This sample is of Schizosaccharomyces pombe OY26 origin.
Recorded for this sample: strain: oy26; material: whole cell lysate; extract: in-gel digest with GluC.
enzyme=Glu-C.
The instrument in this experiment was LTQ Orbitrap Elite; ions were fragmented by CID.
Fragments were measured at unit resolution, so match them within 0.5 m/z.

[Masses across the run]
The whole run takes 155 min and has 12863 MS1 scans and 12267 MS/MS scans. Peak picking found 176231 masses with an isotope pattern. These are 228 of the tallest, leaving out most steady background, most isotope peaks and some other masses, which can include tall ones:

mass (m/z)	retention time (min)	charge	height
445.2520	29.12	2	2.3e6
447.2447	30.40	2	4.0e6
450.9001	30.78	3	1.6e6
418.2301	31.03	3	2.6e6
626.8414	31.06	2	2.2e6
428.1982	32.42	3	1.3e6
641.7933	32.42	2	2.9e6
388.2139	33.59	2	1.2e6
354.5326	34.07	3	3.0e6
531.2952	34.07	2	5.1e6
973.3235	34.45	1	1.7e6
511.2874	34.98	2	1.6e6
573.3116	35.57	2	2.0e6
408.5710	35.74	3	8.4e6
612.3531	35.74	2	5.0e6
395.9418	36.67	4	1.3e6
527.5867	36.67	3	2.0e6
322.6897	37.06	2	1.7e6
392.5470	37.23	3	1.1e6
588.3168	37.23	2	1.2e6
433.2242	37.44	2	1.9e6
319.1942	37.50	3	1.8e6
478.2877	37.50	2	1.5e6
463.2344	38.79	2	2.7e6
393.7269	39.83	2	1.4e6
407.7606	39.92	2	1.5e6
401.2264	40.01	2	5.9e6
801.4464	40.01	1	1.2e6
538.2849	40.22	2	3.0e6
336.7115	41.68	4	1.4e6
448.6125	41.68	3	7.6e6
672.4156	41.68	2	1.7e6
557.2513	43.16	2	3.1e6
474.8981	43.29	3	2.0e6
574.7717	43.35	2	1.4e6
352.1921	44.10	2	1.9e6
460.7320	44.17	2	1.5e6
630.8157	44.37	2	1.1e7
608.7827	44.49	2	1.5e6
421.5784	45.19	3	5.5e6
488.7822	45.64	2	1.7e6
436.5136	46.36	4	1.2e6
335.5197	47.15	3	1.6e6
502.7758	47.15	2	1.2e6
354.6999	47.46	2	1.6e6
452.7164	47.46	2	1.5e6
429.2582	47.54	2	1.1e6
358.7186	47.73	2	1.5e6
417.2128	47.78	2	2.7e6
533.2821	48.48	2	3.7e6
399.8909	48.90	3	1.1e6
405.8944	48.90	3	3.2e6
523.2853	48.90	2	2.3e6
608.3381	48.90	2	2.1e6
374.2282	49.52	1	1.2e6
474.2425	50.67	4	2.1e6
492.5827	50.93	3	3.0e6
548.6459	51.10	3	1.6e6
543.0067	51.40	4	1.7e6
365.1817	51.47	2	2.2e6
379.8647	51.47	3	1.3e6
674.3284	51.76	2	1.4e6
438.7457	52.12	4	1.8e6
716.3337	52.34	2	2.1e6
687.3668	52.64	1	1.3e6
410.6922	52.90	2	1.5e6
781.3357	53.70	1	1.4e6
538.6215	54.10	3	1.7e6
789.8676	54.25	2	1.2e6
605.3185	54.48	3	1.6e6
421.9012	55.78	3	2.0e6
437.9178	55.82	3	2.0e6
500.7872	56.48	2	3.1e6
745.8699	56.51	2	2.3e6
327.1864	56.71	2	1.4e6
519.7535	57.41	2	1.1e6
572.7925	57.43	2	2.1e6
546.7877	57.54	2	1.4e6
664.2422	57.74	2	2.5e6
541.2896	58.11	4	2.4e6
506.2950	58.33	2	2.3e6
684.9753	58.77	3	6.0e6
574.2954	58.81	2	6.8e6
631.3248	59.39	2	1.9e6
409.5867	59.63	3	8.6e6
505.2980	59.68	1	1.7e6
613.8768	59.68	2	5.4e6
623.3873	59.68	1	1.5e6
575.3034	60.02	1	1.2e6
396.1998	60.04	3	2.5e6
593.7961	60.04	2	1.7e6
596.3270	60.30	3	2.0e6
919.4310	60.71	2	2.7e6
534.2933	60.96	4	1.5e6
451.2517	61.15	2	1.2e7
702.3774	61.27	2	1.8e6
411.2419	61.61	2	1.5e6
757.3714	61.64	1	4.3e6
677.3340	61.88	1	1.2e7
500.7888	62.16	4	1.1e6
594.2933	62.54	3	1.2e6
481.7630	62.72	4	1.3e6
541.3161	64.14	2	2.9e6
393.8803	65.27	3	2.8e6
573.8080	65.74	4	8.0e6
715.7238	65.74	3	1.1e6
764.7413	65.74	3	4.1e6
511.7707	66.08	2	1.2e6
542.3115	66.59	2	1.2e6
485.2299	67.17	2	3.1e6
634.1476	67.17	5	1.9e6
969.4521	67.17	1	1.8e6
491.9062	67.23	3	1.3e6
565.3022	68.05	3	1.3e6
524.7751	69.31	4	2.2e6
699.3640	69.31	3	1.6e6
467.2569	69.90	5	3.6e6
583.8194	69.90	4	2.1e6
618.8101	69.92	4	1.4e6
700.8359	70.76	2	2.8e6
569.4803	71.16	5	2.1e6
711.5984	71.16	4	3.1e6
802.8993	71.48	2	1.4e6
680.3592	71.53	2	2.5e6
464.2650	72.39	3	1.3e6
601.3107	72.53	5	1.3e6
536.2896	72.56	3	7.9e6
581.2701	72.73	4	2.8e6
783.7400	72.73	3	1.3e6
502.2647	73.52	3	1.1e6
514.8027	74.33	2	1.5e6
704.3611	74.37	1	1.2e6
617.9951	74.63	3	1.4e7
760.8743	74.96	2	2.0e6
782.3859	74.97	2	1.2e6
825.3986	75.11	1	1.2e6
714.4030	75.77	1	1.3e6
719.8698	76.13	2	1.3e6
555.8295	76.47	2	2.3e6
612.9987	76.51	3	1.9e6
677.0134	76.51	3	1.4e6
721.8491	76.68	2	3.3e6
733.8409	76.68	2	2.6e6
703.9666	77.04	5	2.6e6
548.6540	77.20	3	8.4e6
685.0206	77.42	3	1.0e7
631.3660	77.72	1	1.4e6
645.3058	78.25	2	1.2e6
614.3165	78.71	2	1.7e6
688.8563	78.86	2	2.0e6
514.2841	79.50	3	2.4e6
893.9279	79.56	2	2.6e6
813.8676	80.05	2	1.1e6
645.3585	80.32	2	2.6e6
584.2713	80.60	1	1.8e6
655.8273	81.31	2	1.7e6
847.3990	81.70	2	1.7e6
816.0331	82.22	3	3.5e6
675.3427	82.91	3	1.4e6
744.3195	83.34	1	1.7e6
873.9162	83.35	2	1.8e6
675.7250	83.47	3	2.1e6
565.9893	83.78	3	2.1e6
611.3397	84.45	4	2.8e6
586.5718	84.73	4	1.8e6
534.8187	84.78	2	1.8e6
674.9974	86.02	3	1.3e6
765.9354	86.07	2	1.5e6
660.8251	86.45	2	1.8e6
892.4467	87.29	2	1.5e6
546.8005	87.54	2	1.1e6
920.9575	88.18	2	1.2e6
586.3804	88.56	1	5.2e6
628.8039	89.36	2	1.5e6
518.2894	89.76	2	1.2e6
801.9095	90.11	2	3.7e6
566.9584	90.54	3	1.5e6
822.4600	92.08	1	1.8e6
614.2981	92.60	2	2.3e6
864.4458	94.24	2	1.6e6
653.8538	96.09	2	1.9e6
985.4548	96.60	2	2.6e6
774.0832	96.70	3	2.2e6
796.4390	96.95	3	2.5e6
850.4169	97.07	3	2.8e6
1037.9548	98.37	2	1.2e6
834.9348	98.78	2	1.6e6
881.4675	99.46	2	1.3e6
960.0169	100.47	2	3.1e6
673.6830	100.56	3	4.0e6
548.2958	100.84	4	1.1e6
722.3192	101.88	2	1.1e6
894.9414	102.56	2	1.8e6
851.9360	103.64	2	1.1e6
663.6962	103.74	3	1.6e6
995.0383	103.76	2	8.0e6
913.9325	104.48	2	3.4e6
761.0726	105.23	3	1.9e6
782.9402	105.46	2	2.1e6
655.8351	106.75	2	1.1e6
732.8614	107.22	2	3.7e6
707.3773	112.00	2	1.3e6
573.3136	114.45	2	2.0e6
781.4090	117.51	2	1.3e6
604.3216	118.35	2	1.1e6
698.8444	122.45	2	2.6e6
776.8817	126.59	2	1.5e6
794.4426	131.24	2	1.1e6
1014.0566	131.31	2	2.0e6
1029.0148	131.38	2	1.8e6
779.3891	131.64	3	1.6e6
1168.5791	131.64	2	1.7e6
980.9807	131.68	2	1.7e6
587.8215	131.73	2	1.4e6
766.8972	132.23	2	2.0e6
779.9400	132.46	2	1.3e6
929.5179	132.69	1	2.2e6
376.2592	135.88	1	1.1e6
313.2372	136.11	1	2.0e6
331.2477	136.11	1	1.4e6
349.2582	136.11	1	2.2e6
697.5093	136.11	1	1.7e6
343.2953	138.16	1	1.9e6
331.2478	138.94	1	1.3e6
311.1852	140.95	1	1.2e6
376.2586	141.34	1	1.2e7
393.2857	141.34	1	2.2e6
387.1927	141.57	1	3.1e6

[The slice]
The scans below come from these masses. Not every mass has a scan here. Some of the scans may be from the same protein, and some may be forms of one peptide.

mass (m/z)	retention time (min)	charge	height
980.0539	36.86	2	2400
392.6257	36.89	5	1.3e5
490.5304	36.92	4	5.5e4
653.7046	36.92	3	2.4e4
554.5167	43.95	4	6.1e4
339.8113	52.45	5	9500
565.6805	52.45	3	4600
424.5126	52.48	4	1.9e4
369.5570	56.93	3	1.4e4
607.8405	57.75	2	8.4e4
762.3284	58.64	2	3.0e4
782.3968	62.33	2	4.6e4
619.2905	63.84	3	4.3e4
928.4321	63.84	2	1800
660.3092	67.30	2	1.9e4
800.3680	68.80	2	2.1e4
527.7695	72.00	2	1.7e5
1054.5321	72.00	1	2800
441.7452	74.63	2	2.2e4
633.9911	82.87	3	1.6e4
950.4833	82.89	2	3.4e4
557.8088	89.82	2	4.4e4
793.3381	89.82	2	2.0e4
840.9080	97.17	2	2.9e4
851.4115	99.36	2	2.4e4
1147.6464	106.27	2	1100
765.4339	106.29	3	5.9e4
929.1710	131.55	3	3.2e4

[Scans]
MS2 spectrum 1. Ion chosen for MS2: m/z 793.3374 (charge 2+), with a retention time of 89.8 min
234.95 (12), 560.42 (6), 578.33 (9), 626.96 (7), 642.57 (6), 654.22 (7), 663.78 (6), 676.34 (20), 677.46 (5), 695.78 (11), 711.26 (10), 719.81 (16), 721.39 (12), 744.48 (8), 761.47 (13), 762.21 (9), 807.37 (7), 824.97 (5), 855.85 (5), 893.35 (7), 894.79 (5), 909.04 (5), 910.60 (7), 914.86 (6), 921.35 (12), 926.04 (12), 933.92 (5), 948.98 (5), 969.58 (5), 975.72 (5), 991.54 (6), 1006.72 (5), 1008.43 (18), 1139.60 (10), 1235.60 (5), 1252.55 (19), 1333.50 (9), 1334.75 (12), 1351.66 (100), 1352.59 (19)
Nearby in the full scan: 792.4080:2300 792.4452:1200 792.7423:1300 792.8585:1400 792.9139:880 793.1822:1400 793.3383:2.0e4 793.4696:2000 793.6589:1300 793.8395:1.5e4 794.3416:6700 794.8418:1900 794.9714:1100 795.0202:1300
Peptide matches:
  FTEAESNMNDLVSE	very high
Protein: Tubulin beta chain (nda3, P05219)
Marked peaks: 234.95 y2; 560.42 b5-H2O; 578.33 b5; 676.34 y6; 677.46 y6 13C; 761.47 b7-H2O; 762.21 b7-NH3; 807.37 y7; 893.35 b8-NH3; 910.60 b8; 921.35 y8; 991.54 y9-NH3; 1008.43 y9; 1139.60 b10; 1235.60 b11-NH3; 1252.55 b11; 1333.50 b12-H2O; 1334.75 b12-NH3; 1351.66 b12; 1352.59 b12 13C

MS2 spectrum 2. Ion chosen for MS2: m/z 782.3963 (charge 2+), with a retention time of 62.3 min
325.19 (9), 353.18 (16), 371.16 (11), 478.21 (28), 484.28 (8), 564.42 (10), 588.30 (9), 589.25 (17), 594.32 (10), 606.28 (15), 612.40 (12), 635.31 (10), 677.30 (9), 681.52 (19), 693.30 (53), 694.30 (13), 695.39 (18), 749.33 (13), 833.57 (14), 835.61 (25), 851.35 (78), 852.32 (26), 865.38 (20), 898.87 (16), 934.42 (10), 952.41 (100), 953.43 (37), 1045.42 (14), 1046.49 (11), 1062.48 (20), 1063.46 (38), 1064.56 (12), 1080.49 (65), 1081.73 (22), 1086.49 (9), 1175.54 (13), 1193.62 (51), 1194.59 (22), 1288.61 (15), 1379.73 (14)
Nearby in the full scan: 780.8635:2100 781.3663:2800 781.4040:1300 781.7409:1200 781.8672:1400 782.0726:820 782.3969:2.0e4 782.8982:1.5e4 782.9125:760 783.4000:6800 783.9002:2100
Peptide matches:
  IASVLQTASSQSDKE	very high
Protein: UDP-glucose:glycoprotein glucosyltransferase (gpt1, Q09140)
Marked peaks: 353.18 b4-H2O; 371.16 b4; 478.21 y4; 484.28 b5; 588.30 y5-H2O or y11-H2O^2+; 589.25 y5-NH3; 594.32 b6-H2O; 606.28 y5; 612.40 b6; 681.52 y13-H2O^2+; 693.30 y6; 694.30 y6 13C; 695.39 b7-H2O; 851.35 y8; 852.32 y8 13C; 934.42 y9-H2O; 952.41 y9; 953.43 y9 13C; 1062.48 y10-H2O; 1063.46 y10-NH3; 1064.56 y10-NH3 13C; 1080.49 y10; 1086.49 b11; 1175.54 y11-H2O; 1193.62 y11; 1194.59 y11 13C; 1288.61 b13; 1379.73 y13

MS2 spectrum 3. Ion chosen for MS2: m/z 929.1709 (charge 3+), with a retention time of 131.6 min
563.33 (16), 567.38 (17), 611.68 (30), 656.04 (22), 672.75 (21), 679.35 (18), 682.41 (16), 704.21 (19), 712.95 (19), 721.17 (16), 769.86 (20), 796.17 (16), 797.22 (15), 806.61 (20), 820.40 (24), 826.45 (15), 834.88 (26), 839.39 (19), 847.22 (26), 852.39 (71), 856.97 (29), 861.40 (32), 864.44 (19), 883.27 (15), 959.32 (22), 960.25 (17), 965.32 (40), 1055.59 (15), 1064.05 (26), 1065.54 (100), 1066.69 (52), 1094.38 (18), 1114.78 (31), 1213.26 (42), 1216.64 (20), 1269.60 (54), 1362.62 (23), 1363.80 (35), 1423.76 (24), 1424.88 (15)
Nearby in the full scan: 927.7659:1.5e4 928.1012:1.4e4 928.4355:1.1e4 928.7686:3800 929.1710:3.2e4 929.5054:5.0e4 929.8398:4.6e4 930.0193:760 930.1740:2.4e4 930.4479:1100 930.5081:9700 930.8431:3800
Peptide matches:
  LANTQGASNPPTSALPTVPVPLPSIITE	low
Protein: mRNA 3'-end-processing protein rna14 (rna14, O14233), if the peptide is right
Marked peaks: 656.04 b7 or b14^2+; 839.39 b9-H2O; 861.40 b18^2+; 959.32 b20^2+; 1064.05 b22^2+; 1065.54 y10; 1066.69 y10 13C; 1269.60 b26^2+; 1362.62 y13; 1423.76 b15; 1424.88 b15 13C

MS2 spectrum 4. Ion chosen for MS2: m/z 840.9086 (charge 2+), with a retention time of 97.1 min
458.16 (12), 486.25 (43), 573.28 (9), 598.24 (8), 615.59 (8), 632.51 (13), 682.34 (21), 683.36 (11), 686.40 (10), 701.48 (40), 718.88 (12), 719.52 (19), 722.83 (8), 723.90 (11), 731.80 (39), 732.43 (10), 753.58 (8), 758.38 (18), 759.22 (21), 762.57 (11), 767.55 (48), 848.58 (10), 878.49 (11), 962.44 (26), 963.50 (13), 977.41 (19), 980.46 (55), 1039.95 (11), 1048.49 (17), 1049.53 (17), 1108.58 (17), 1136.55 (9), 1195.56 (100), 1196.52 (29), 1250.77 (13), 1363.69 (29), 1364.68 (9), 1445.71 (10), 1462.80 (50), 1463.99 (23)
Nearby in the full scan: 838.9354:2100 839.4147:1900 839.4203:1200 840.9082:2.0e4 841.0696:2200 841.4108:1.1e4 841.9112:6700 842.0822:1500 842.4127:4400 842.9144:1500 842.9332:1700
Peptide matches:
  LSDAVSQFNSSGGLVAE	very high
Protein: Ubiquitin carboxyl-terminal hydrolase 6 (ubp6, Q92353)
Marked peaks: 486.25 b5; 573.28 b6; 632.51 y7; 701.48 b7; 719.52 y8; 848.58 b8; 962.44 b9; 980.46 y10; 1049.53 b10; 1108.58 y11; 1136.55 b11; 1195.56 y12; 1196.52 y12 13C; 1363.69 b14; 1364.68 b14 13C; 1445.71 b15-NH3; 1462.80 b15; 1463.99 b15 13C

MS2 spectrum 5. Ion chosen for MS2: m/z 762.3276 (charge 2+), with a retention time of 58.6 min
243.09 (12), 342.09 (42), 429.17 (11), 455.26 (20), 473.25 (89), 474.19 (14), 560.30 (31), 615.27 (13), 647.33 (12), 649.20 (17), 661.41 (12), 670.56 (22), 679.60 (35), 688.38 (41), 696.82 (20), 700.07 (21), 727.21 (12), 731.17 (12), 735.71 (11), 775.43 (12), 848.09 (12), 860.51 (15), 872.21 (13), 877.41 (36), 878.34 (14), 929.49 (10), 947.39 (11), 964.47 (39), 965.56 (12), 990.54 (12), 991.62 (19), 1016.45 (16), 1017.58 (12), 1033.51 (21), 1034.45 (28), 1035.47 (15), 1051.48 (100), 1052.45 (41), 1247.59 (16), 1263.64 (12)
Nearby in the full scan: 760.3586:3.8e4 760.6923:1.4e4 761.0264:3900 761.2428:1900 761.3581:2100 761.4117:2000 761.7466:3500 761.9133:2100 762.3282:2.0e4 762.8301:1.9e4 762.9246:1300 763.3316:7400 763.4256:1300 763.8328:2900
Peptide matches:
  FEEKDNNSSPDEL	very high
Protein: UDP-glucose:glycoprotein glucosyltransferase (gpt1, Q09140)
Marked peaks: 243.09 y2-H2O; 455.26 y4-H2O; 473.25 y4; 474.19 y4 13C; 560.30 y5; 615.27 y11-H2O^2+; 647.33 y6; 649.20 b5; 696.82 b12^2+; 877.41 b7; 878.34 b7 13C; 947.39 b8-NH3; 964.47 b8; 965.56 b8 13C; 990.54 y9; 1033.51 b9-H2O; 1034.45 b9-NH3; 1035.47 b9-NH3 13C; 1051.48 b9; 1052.45 b9 13C; 1247.59 y11; 1263.64 b11

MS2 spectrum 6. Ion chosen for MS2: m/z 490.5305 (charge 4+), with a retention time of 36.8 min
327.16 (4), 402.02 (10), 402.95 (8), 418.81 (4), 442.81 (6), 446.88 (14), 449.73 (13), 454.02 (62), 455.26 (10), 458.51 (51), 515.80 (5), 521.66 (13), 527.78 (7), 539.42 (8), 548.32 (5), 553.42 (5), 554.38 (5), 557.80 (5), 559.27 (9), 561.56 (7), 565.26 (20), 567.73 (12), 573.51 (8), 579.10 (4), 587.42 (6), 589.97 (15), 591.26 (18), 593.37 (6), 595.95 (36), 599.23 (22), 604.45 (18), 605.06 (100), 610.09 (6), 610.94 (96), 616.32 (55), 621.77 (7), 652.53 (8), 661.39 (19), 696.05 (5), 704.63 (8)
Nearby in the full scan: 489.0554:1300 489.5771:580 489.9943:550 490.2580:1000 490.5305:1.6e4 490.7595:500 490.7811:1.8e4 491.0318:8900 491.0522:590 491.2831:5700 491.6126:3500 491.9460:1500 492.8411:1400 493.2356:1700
Peptide matches:
  LGRQPSNTRIGPKRIHE	very high
Protein: Small ribosomal subunit protein eS8A (rps801, O14049) (or a close relative)
Marked peaks: 327.16 b3; 554.38 y4; 559.27 b15^3+; 591.26 b11^2+ or y15-H2O^3+; 605.06 b16^3+; 616.32 y16^3+; 704.63 y12^2+

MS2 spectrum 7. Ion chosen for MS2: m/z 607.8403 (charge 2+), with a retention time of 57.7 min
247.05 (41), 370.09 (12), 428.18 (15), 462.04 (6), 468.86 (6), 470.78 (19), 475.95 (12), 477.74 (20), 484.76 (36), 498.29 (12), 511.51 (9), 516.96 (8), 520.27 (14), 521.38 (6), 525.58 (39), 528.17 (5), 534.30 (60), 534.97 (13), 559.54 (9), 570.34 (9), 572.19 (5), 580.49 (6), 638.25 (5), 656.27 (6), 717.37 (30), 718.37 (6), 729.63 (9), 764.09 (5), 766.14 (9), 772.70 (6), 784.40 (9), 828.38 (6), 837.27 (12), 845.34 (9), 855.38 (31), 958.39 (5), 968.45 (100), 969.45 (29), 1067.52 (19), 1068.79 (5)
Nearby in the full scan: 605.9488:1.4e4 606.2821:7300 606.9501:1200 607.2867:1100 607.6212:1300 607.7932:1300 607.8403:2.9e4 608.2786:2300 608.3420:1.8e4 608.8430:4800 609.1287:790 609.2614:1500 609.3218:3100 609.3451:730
Peptide matches:
  GAQLQGTKAIVE	very high
Protein: Nuclear transport factor 2 (ntf2, Q10100)
Marked peaks: 247.05 y2; 370.09 b4; 428.18 b9^2+; 470.78 y9-H2O^2+; 484.76 b10^2+; 498.29 b5; 534.30 b11^2+; 570.34 y11-H2O^2+; 638.25 b7-H2O; 656.27 b7; 717.37 y7; 718.37 y7 13C; 784.40 b8; 828.38 y8-NH3; 845.34 y8; 855.38 b9; 958.39 y9; 968.45 b10; 969.45 b10 13C; 1067.52 b11

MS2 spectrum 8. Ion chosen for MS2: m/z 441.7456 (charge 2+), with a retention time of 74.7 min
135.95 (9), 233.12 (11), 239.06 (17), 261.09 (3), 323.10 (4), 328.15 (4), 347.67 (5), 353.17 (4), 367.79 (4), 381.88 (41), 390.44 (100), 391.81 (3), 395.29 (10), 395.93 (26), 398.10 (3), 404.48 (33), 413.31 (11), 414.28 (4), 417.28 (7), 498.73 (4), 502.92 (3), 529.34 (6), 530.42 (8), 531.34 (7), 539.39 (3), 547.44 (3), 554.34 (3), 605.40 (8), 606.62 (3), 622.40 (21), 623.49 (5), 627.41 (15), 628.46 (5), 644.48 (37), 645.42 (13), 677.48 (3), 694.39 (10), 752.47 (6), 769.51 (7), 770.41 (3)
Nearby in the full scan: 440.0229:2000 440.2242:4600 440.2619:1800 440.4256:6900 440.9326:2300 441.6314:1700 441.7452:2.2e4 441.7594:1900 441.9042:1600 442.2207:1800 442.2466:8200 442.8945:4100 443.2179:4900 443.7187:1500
Peptide matches:
  LFRLNYG	high
Protein: Nuclear transport factor 2 (ntf2, Q10100)
Marked peaks: 135.95 Imm-Y; 233.12 a2; 239.06 y2; 261.09 b2; 353.17 y3; 395.29 b6-H2O^2+; 404.48 b6^2+; 417.28 b3; 530.42 b4; 605.40 y5-NH3; 622.40 y5; 623.49 y5 13C; 627.41 b5-NH3; 628.46 b5-NH3 13C; 644.48 b5; 645.42 b5 13C; 752.47 y6-NH3; 769.51 y6; 770.41 y6 13C

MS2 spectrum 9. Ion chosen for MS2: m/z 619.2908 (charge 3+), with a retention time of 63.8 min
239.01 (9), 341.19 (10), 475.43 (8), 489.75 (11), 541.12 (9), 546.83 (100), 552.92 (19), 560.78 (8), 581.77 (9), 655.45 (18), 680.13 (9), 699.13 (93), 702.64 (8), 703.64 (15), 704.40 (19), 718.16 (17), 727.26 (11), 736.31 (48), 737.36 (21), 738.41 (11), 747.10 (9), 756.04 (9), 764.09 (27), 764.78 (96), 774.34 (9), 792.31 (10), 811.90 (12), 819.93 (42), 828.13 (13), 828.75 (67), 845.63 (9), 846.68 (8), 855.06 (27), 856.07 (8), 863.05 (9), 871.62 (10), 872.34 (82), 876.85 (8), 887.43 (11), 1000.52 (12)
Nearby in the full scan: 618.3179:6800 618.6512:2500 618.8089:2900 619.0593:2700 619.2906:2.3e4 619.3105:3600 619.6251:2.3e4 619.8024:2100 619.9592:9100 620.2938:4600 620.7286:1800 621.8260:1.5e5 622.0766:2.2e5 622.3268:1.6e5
Peptide matches:
  ISQMSVKAC(+57.02)DPKEFSE	very high
Protein: Aspartate-semialdehyde dehydrogenase (hom2, P78780)
Marked peaks: 560.78 b10^2+; 581.77 y15^3+; 655.45 y11^2+; 699.13 y12^2+; 736.31 y6; 737.36 y6 13C; 764.78 y13^2+; 774.34 b7; 828.75 y14^2+; 845.63 b8; 855.06 b15^2+; 863.05 y15-H2O^2+; 872.34 y15^2+

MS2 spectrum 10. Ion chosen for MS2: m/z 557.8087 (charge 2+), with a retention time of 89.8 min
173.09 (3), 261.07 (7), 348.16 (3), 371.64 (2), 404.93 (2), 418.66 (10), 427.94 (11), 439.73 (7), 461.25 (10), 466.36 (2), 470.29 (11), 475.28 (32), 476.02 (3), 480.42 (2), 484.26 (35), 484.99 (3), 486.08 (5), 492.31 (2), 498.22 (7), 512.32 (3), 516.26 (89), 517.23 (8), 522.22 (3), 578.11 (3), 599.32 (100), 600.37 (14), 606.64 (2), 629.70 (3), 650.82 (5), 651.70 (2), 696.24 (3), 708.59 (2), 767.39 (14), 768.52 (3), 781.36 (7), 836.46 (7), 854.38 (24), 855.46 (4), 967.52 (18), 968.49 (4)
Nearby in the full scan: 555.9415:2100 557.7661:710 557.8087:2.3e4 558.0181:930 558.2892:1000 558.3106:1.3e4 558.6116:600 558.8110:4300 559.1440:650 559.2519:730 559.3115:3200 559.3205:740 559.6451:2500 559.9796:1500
Peptide matches:
  DTRLLPASLE	very high
Protein: mRNA 3'-end-processing protein rna14 (rna14, O14233)
Marked peaks: 261.07 y2; 348.16 y3; 418.66 b8-H2O^2+; 427.94 b8^2+; 475.28 b9-H2O^2+; 484.26 b9^2+; 498.22 y5-H2O; 516.26 y5; 517.23 y5 13C; 599.32 b5; 600.37 b5 13C; 696.24 b6; 767.39 b7; 768.52 b7 13C; 836.46 b8-H2O; 854.38 b8; 855.46 b8 13C; 967.52 b9; 968.49 b9 13C

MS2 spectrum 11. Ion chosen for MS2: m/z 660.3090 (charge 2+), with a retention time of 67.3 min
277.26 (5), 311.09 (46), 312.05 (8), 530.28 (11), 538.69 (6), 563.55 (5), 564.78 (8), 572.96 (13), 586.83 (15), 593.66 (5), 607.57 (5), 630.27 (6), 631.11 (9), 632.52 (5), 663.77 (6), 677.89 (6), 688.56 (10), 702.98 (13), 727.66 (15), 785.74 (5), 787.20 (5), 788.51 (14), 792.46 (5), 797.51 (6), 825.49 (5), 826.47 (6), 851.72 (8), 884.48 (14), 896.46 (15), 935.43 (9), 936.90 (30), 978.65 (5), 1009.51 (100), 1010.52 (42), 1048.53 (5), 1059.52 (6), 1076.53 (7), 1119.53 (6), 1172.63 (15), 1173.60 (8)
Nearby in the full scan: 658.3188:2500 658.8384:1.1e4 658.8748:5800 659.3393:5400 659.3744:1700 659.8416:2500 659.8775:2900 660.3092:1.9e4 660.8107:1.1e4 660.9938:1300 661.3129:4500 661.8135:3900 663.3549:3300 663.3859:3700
Peptide matches:
  AEALDSHTAIYE	very high
Protein: UDP-glucose:glycoprotein glucosyltransferase (gpt1, Q09140)
Marked peaks: 311.09 y2; 586.83 b11^2+; 825.49 b8; 896.46 b9; 935.43 y8; 1009.51 b10; 1010.52 b10 13C; 1048.53 y9; 1119.53 y10; 1172.63 b11; 1173.60 b11 13C

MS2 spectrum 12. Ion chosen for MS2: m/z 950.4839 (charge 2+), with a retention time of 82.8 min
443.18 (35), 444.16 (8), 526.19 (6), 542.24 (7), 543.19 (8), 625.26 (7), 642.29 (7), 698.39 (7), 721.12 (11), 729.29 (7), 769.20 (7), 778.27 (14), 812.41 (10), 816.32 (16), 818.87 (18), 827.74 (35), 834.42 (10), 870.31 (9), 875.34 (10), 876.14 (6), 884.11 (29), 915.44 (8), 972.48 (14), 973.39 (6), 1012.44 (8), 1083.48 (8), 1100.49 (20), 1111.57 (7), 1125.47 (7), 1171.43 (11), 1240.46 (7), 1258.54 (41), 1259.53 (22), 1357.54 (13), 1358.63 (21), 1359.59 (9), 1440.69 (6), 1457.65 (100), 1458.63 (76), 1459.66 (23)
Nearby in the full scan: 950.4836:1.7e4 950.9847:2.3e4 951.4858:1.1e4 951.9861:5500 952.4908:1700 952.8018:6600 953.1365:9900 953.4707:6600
Peptide matches:
  LTDNVVSAQC(+57.02)NRVPVID	very high
Protein: Aspartate-semialdehyde dehydrogenase (hom2, P78780)
Marked peaks: 443.18 y4; 444.16 b4; 526.19 b5-NH3; 542.24 y5; 543.19 b5; 625.26 b6-NH3; 642.29 b6; 698.39 y6; 729.29 b7; 812.41 y7; 827.74 b15^2+; 834.42 y15-H2O^2+; 884.11 b16^2+; 972.48 y8; 973.39 y8 13C; 1083.48 y9-NH3; 1100.49 y9; 1171.43 y10; 1240.46 y11-H2O; 1258.54 y11; 1259.53 y11 13C; 1357.54 y12; 1358.63 b12; 1359.59 b12 13C; 1440.69 b13-NH3; 1457.65 b13; 1458.63 b13 13C

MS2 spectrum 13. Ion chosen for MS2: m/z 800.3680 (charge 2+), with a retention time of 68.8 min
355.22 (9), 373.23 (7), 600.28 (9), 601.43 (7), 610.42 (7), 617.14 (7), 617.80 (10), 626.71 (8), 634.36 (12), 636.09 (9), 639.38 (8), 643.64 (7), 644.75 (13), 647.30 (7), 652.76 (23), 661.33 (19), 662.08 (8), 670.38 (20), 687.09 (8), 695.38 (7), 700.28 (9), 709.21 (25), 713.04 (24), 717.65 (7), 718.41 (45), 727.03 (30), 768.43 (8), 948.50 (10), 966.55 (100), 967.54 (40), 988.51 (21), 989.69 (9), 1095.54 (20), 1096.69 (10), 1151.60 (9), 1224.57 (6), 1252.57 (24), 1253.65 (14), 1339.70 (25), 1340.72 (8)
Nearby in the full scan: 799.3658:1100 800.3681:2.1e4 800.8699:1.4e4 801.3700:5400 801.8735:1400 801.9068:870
Peptide matches:
  FNNEEPTRYTSLE	very high
Protein: Alpha-1,2-mannosyltransferase alg9 (alg9, Q9P7Q9)
Marked peaks: 617.14 b5-NH3; 634.36 b5; 727.03 y12^2+ or b12^2+; 768.43 y6; 948.50 y8-H2O; 966.55 y8; 967.54 y8 13C; 988.51 b8; 989.69 b8 13C; 1095.54 y9; 1096.69 y9 13C; 1151.60 b9; 1252.57 b10; 1253.65 b10 13C; 1339.70 b11; 1340.72 b11 13C

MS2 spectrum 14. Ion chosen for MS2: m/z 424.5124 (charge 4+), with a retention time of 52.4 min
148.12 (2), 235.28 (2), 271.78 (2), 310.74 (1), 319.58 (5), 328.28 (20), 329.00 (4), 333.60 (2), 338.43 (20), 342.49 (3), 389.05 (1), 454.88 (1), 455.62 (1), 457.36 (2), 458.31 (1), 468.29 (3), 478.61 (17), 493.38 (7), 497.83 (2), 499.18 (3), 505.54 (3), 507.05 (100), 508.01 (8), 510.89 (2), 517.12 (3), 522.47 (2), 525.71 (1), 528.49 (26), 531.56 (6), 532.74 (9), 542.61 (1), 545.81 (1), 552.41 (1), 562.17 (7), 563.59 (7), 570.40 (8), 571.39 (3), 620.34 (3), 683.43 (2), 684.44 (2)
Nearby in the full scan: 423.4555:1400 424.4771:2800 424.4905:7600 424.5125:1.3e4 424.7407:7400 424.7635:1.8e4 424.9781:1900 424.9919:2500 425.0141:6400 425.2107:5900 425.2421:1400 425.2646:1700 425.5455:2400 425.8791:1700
Peptide matches:
  LSQKLIPVRDKLRE	very high
Protein: Ubiquitin carboxyl-terminal hydrolase 6 (ubp6, Q92353)
Marked peaks: 329.00 b3; 338.43 y8^3+; 457.36 b4; 507.05 y8^2+; 528.49 y13^3+ or y4-NH3; 563.59 y9^2+; 570.40 b5; 571.39 b5 13C; 683.43 b6

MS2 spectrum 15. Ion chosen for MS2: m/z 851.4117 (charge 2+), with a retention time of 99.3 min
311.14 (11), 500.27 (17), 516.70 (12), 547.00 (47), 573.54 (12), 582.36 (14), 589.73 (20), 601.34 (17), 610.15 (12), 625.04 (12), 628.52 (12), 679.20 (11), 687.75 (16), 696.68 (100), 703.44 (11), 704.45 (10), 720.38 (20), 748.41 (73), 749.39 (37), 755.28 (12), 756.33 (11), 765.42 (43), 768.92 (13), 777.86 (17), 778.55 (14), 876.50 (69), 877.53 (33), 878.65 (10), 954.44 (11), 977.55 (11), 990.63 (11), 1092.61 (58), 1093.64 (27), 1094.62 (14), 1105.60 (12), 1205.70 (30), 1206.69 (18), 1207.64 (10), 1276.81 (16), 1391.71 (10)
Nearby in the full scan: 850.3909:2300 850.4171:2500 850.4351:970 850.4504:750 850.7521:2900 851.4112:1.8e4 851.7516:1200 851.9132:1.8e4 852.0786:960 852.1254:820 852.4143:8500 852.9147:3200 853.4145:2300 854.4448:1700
Peptide matches:
  (+42.01)-MIGRTFKTDIADYE	very high
Protein: Uncharacterized methyltransferase C25B8.09 (SPAC25B8.09, Q9UTA9)
Marked peaks: 311.14 y2; 500.27 b4; 547.00 b9^2+; 601.34 b5; 610.15 y5; 696.68 b12^2+; 720.38 a6; 748.41 b6; 749.39 b6 13C; 777.86 b13^2+; 876.50 b7; 877.53 b7 13C; 954.44 y8; 977.55 b8; 1092.61 b9; 1093.64 b9 13C; 1205.70 b10; 1206.69 b10 13C; 1276.81 b11; 1391.71 b12

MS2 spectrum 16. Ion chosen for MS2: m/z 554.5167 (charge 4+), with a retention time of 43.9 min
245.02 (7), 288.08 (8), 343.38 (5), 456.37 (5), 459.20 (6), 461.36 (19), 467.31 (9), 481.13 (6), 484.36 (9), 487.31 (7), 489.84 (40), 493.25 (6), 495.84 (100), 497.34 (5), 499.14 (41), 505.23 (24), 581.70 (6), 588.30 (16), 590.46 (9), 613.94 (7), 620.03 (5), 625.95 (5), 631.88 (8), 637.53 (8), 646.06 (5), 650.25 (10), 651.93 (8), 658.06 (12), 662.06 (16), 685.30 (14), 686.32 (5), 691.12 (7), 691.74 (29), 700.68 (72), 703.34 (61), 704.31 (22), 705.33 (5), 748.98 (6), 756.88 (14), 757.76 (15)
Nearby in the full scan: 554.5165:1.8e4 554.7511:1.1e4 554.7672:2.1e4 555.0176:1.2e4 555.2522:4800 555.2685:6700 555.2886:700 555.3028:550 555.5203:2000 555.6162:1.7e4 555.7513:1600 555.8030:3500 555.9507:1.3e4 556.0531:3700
Peptide matches: unknown

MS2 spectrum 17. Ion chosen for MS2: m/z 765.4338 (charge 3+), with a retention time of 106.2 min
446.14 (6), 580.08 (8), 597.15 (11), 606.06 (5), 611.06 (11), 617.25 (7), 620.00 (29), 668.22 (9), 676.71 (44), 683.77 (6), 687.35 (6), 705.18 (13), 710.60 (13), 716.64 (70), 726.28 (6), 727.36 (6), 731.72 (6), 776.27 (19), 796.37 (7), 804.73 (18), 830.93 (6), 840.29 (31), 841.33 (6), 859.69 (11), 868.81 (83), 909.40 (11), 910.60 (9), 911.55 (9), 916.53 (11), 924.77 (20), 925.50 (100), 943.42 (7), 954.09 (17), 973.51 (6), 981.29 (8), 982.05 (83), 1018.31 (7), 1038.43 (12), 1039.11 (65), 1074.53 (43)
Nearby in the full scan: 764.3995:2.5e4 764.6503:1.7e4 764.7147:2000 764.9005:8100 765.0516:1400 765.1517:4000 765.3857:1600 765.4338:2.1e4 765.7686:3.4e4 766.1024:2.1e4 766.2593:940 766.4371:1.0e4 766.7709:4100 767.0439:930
Peptide matches:
  IKFVSLVHNTVLGAAGAGILNAE	very high
Protein: Aspartate-semialdehyde dehydrogenase (hom2, P78780)
Marked peaks: 611.06 b11-H2O^2+; 620.00 b11^2+; 676.71 b12^2+; 705.18 b13^2+; 716.64 b22^3+; 731.72 b14-H2O^2+; 776.27 b15^2+; 840.29 b17^2+; 859.69 b18-H2O^2+; 868.81 b18^2+; 924.77 b8; 925.50 b19^2+; 982.05 b20^2+; 1018.31 y21-H2O^2+; 1074.53 b22^2+

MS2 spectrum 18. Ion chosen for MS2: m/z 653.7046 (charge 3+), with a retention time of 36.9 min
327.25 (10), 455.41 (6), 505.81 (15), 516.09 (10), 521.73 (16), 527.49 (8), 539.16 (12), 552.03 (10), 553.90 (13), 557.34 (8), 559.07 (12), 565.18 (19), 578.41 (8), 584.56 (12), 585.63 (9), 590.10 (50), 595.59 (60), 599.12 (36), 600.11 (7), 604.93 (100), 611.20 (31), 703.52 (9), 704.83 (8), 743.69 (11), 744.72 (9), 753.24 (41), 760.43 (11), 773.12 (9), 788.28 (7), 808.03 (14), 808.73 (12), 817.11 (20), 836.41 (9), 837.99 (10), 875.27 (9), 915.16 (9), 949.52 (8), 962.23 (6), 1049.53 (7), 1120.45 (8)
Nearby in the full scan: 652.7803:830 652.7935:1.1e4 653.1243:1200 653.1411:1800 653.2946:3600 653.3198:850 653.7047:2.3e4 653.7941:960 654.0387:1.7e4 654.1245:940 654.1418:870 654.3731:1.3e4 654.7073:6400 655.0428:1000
The same neutral mass as scan 6, at another charge and at about the same time. Recurring here: that scan's b3, b15^3+, b16^3+ and y12^2+.
Peptide matches:
  LGRQPSNTRIGPKRIHE	very high
Protein: Small ribosomal subunit protein eS8A (rps801, O14049) (or a close relative)
Marked peaks: 327.25 b3; 505.81 b9^2+; 552.03 b5; 559.07 b15^3+; 604.93 b16^3+; 611.20 a6; 703.52 b13^2+; 704.83 y12^2+; 753.24 b7 or y13^2+; 808.03 y14-H2O^2+; 817.11 y14^2+; 836.41 y7; 837.99 b15^2+; 949.52 y8

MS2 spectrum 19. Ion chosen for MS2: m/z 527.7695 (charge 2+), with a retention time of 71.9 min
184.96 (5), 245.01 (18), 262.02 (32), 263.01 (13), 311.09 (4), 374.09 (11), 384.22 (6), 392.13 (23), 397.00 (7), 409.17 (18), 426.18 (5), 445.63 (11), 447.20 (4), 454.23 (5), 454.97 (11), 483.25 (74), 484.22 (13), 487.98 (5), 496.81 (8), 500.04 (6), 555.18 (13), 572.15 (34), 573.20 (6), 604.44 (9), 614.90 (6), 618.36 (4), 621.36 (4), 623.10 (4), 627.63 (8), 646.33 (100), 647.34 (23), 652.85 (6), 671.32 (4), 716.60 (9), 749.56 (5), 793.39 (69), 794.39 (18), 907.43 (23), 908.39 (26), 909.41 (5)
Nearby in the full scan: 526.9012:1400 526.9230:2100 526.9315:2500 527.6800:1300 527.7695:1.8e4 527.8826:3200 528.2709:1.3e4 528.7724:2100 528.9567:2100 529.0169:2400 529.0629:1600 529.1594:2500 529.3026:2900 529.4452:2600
Peptide matches:
  RLNVYFNE	very high
Protein: Tubulin beta chain (nda3, P05219)
Marked peaks: 245.01 y2-NH3; 262.02 y2; 384.22 b3; 392.13 y3-NH3; 409.17 y3; 454.23 b7^2+; 483.25 b4; 484.22 b4 13C; 555.18 y4-NH3; 572.15 y4; 573.20 y4 13C; 618.36 a5; 646.33 b5; 647.34 b5 13C; 671.32 y5; 793.39 b6; 794.39 b6 13C; 907.43 b7

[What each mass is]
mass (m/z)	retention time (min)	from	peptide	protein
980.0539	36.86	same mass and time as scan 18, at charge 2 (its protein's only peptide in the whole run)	LGRQPSNTRIGPKRIHE	rps801 (or a close relative) (rests on one peptide)
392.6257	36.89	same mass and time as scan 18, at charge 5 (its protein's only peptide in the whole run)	LGRQPSNTRIGPKRIHE	rps801 (or a close relative) (rests on one peptide)
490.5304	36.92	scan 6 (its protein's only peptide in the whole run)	LGRQPSNTRIGPKRIHE	rps801 (or a close relative) (rests on one peptide)
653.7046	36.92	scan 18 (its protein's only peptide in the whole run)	LGRQPSNTRIGPKRIHE	rps801 (or a close relative) (rests on one peptide)
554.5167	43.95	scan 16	not assigned	-
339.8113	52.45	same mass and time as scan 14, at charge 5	LSQKLIPVRDKLRE	ubp6
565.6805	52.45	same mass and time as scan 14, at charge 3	LSQKLIPVRDKLRE	ubp6
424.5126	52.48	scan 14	LSQKLIPVRDKLRE	ubp6
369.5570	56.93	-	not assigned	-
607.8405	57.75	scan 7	GAQLQGTKAIVE	ntf2
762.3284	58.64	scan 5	FEEKDNNSSPDEL	gpt1
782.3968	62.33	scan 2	IASVLQTASSQSDKE	gpt1
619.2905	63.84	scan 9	ISQMSVKAC(+57.02)DPKEFSE	hom2
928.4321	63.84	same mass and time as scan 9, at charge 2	ISQMSVKAC(+57.02)DPKEFSE	hom2
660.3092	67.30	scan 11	AEALDSHTAIYE	gpt1
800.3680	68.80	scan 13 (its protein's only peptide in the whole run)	FNNEEPTRYTSLE	alg9 (rests on one peptide)
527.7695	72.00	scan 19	RLNVYFNE	nda3
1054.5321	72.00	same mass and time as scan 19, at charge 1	RLNVYFNE	nda3
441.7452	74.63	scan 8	LFRLNYG	ntf2
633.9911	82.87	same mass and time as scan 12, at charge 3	LTDNVVSAQC(+57.02)NRVPVID	hom2
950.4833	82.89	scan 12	LTDNVVSAQC(+57.02)NRVPVID	hom2
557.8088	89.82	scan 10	DTRLLPASLE	rna14
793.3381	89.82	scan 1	FTEAESNMNDLVSE	nda3
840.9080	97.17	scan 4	LSDAVSQFNSSGGLVAE	ubp6
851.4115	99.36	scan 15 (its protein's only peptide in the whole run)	(+42.01)-MIGRTFKTDIADYE	SPAC25B8.09 (rests on one peptide)
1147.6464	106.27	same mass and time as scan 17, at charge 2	IKFVSLVHNTVLGAAGAGILNAE	hom2
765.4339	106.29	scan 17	IKFVSLVHNTVLGAAGAGILNAE	hom2
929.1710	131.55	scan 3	LANTQGASNPPTSALPTVPVPLPSIITE (uncertain)	rna14, if the peptide is right

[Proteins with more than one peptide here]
- Scans 1 and 19: 2 peptides of Tubulin beta chain (nda3, P05219). These scans cover residues 46-53 and 408-421 of its 448 residues.
- Scans 2, 5 and 11: 3 peptides of UDP-glucose:glycoprotein glucosyltransferase (gpt1, Q09140). These scans cover residues 1007-1018 and 1421-1448 of its 1448 residues.
- Scans 4 and 14: 2 peptides of Ubiquitin carboxyl-terminal hydrolase 6 (ubp6, Q92353). These scans cover residues 125-141 and 327-340 of its 468 residues.
- Scans 7 and 8: 2 peptides of Nuclear transport factor 2 (ntf2, Q10100). These scans cover residues 40-51 and 117-123 of its 123 residues.
- Scans 9, 12 and 17: 3 peptides of Aspartate-semialdehyde dehydrogenase (hom2, P78780). These scans cover residues 61-76, 229-245 and 327-349 of its 357 residues.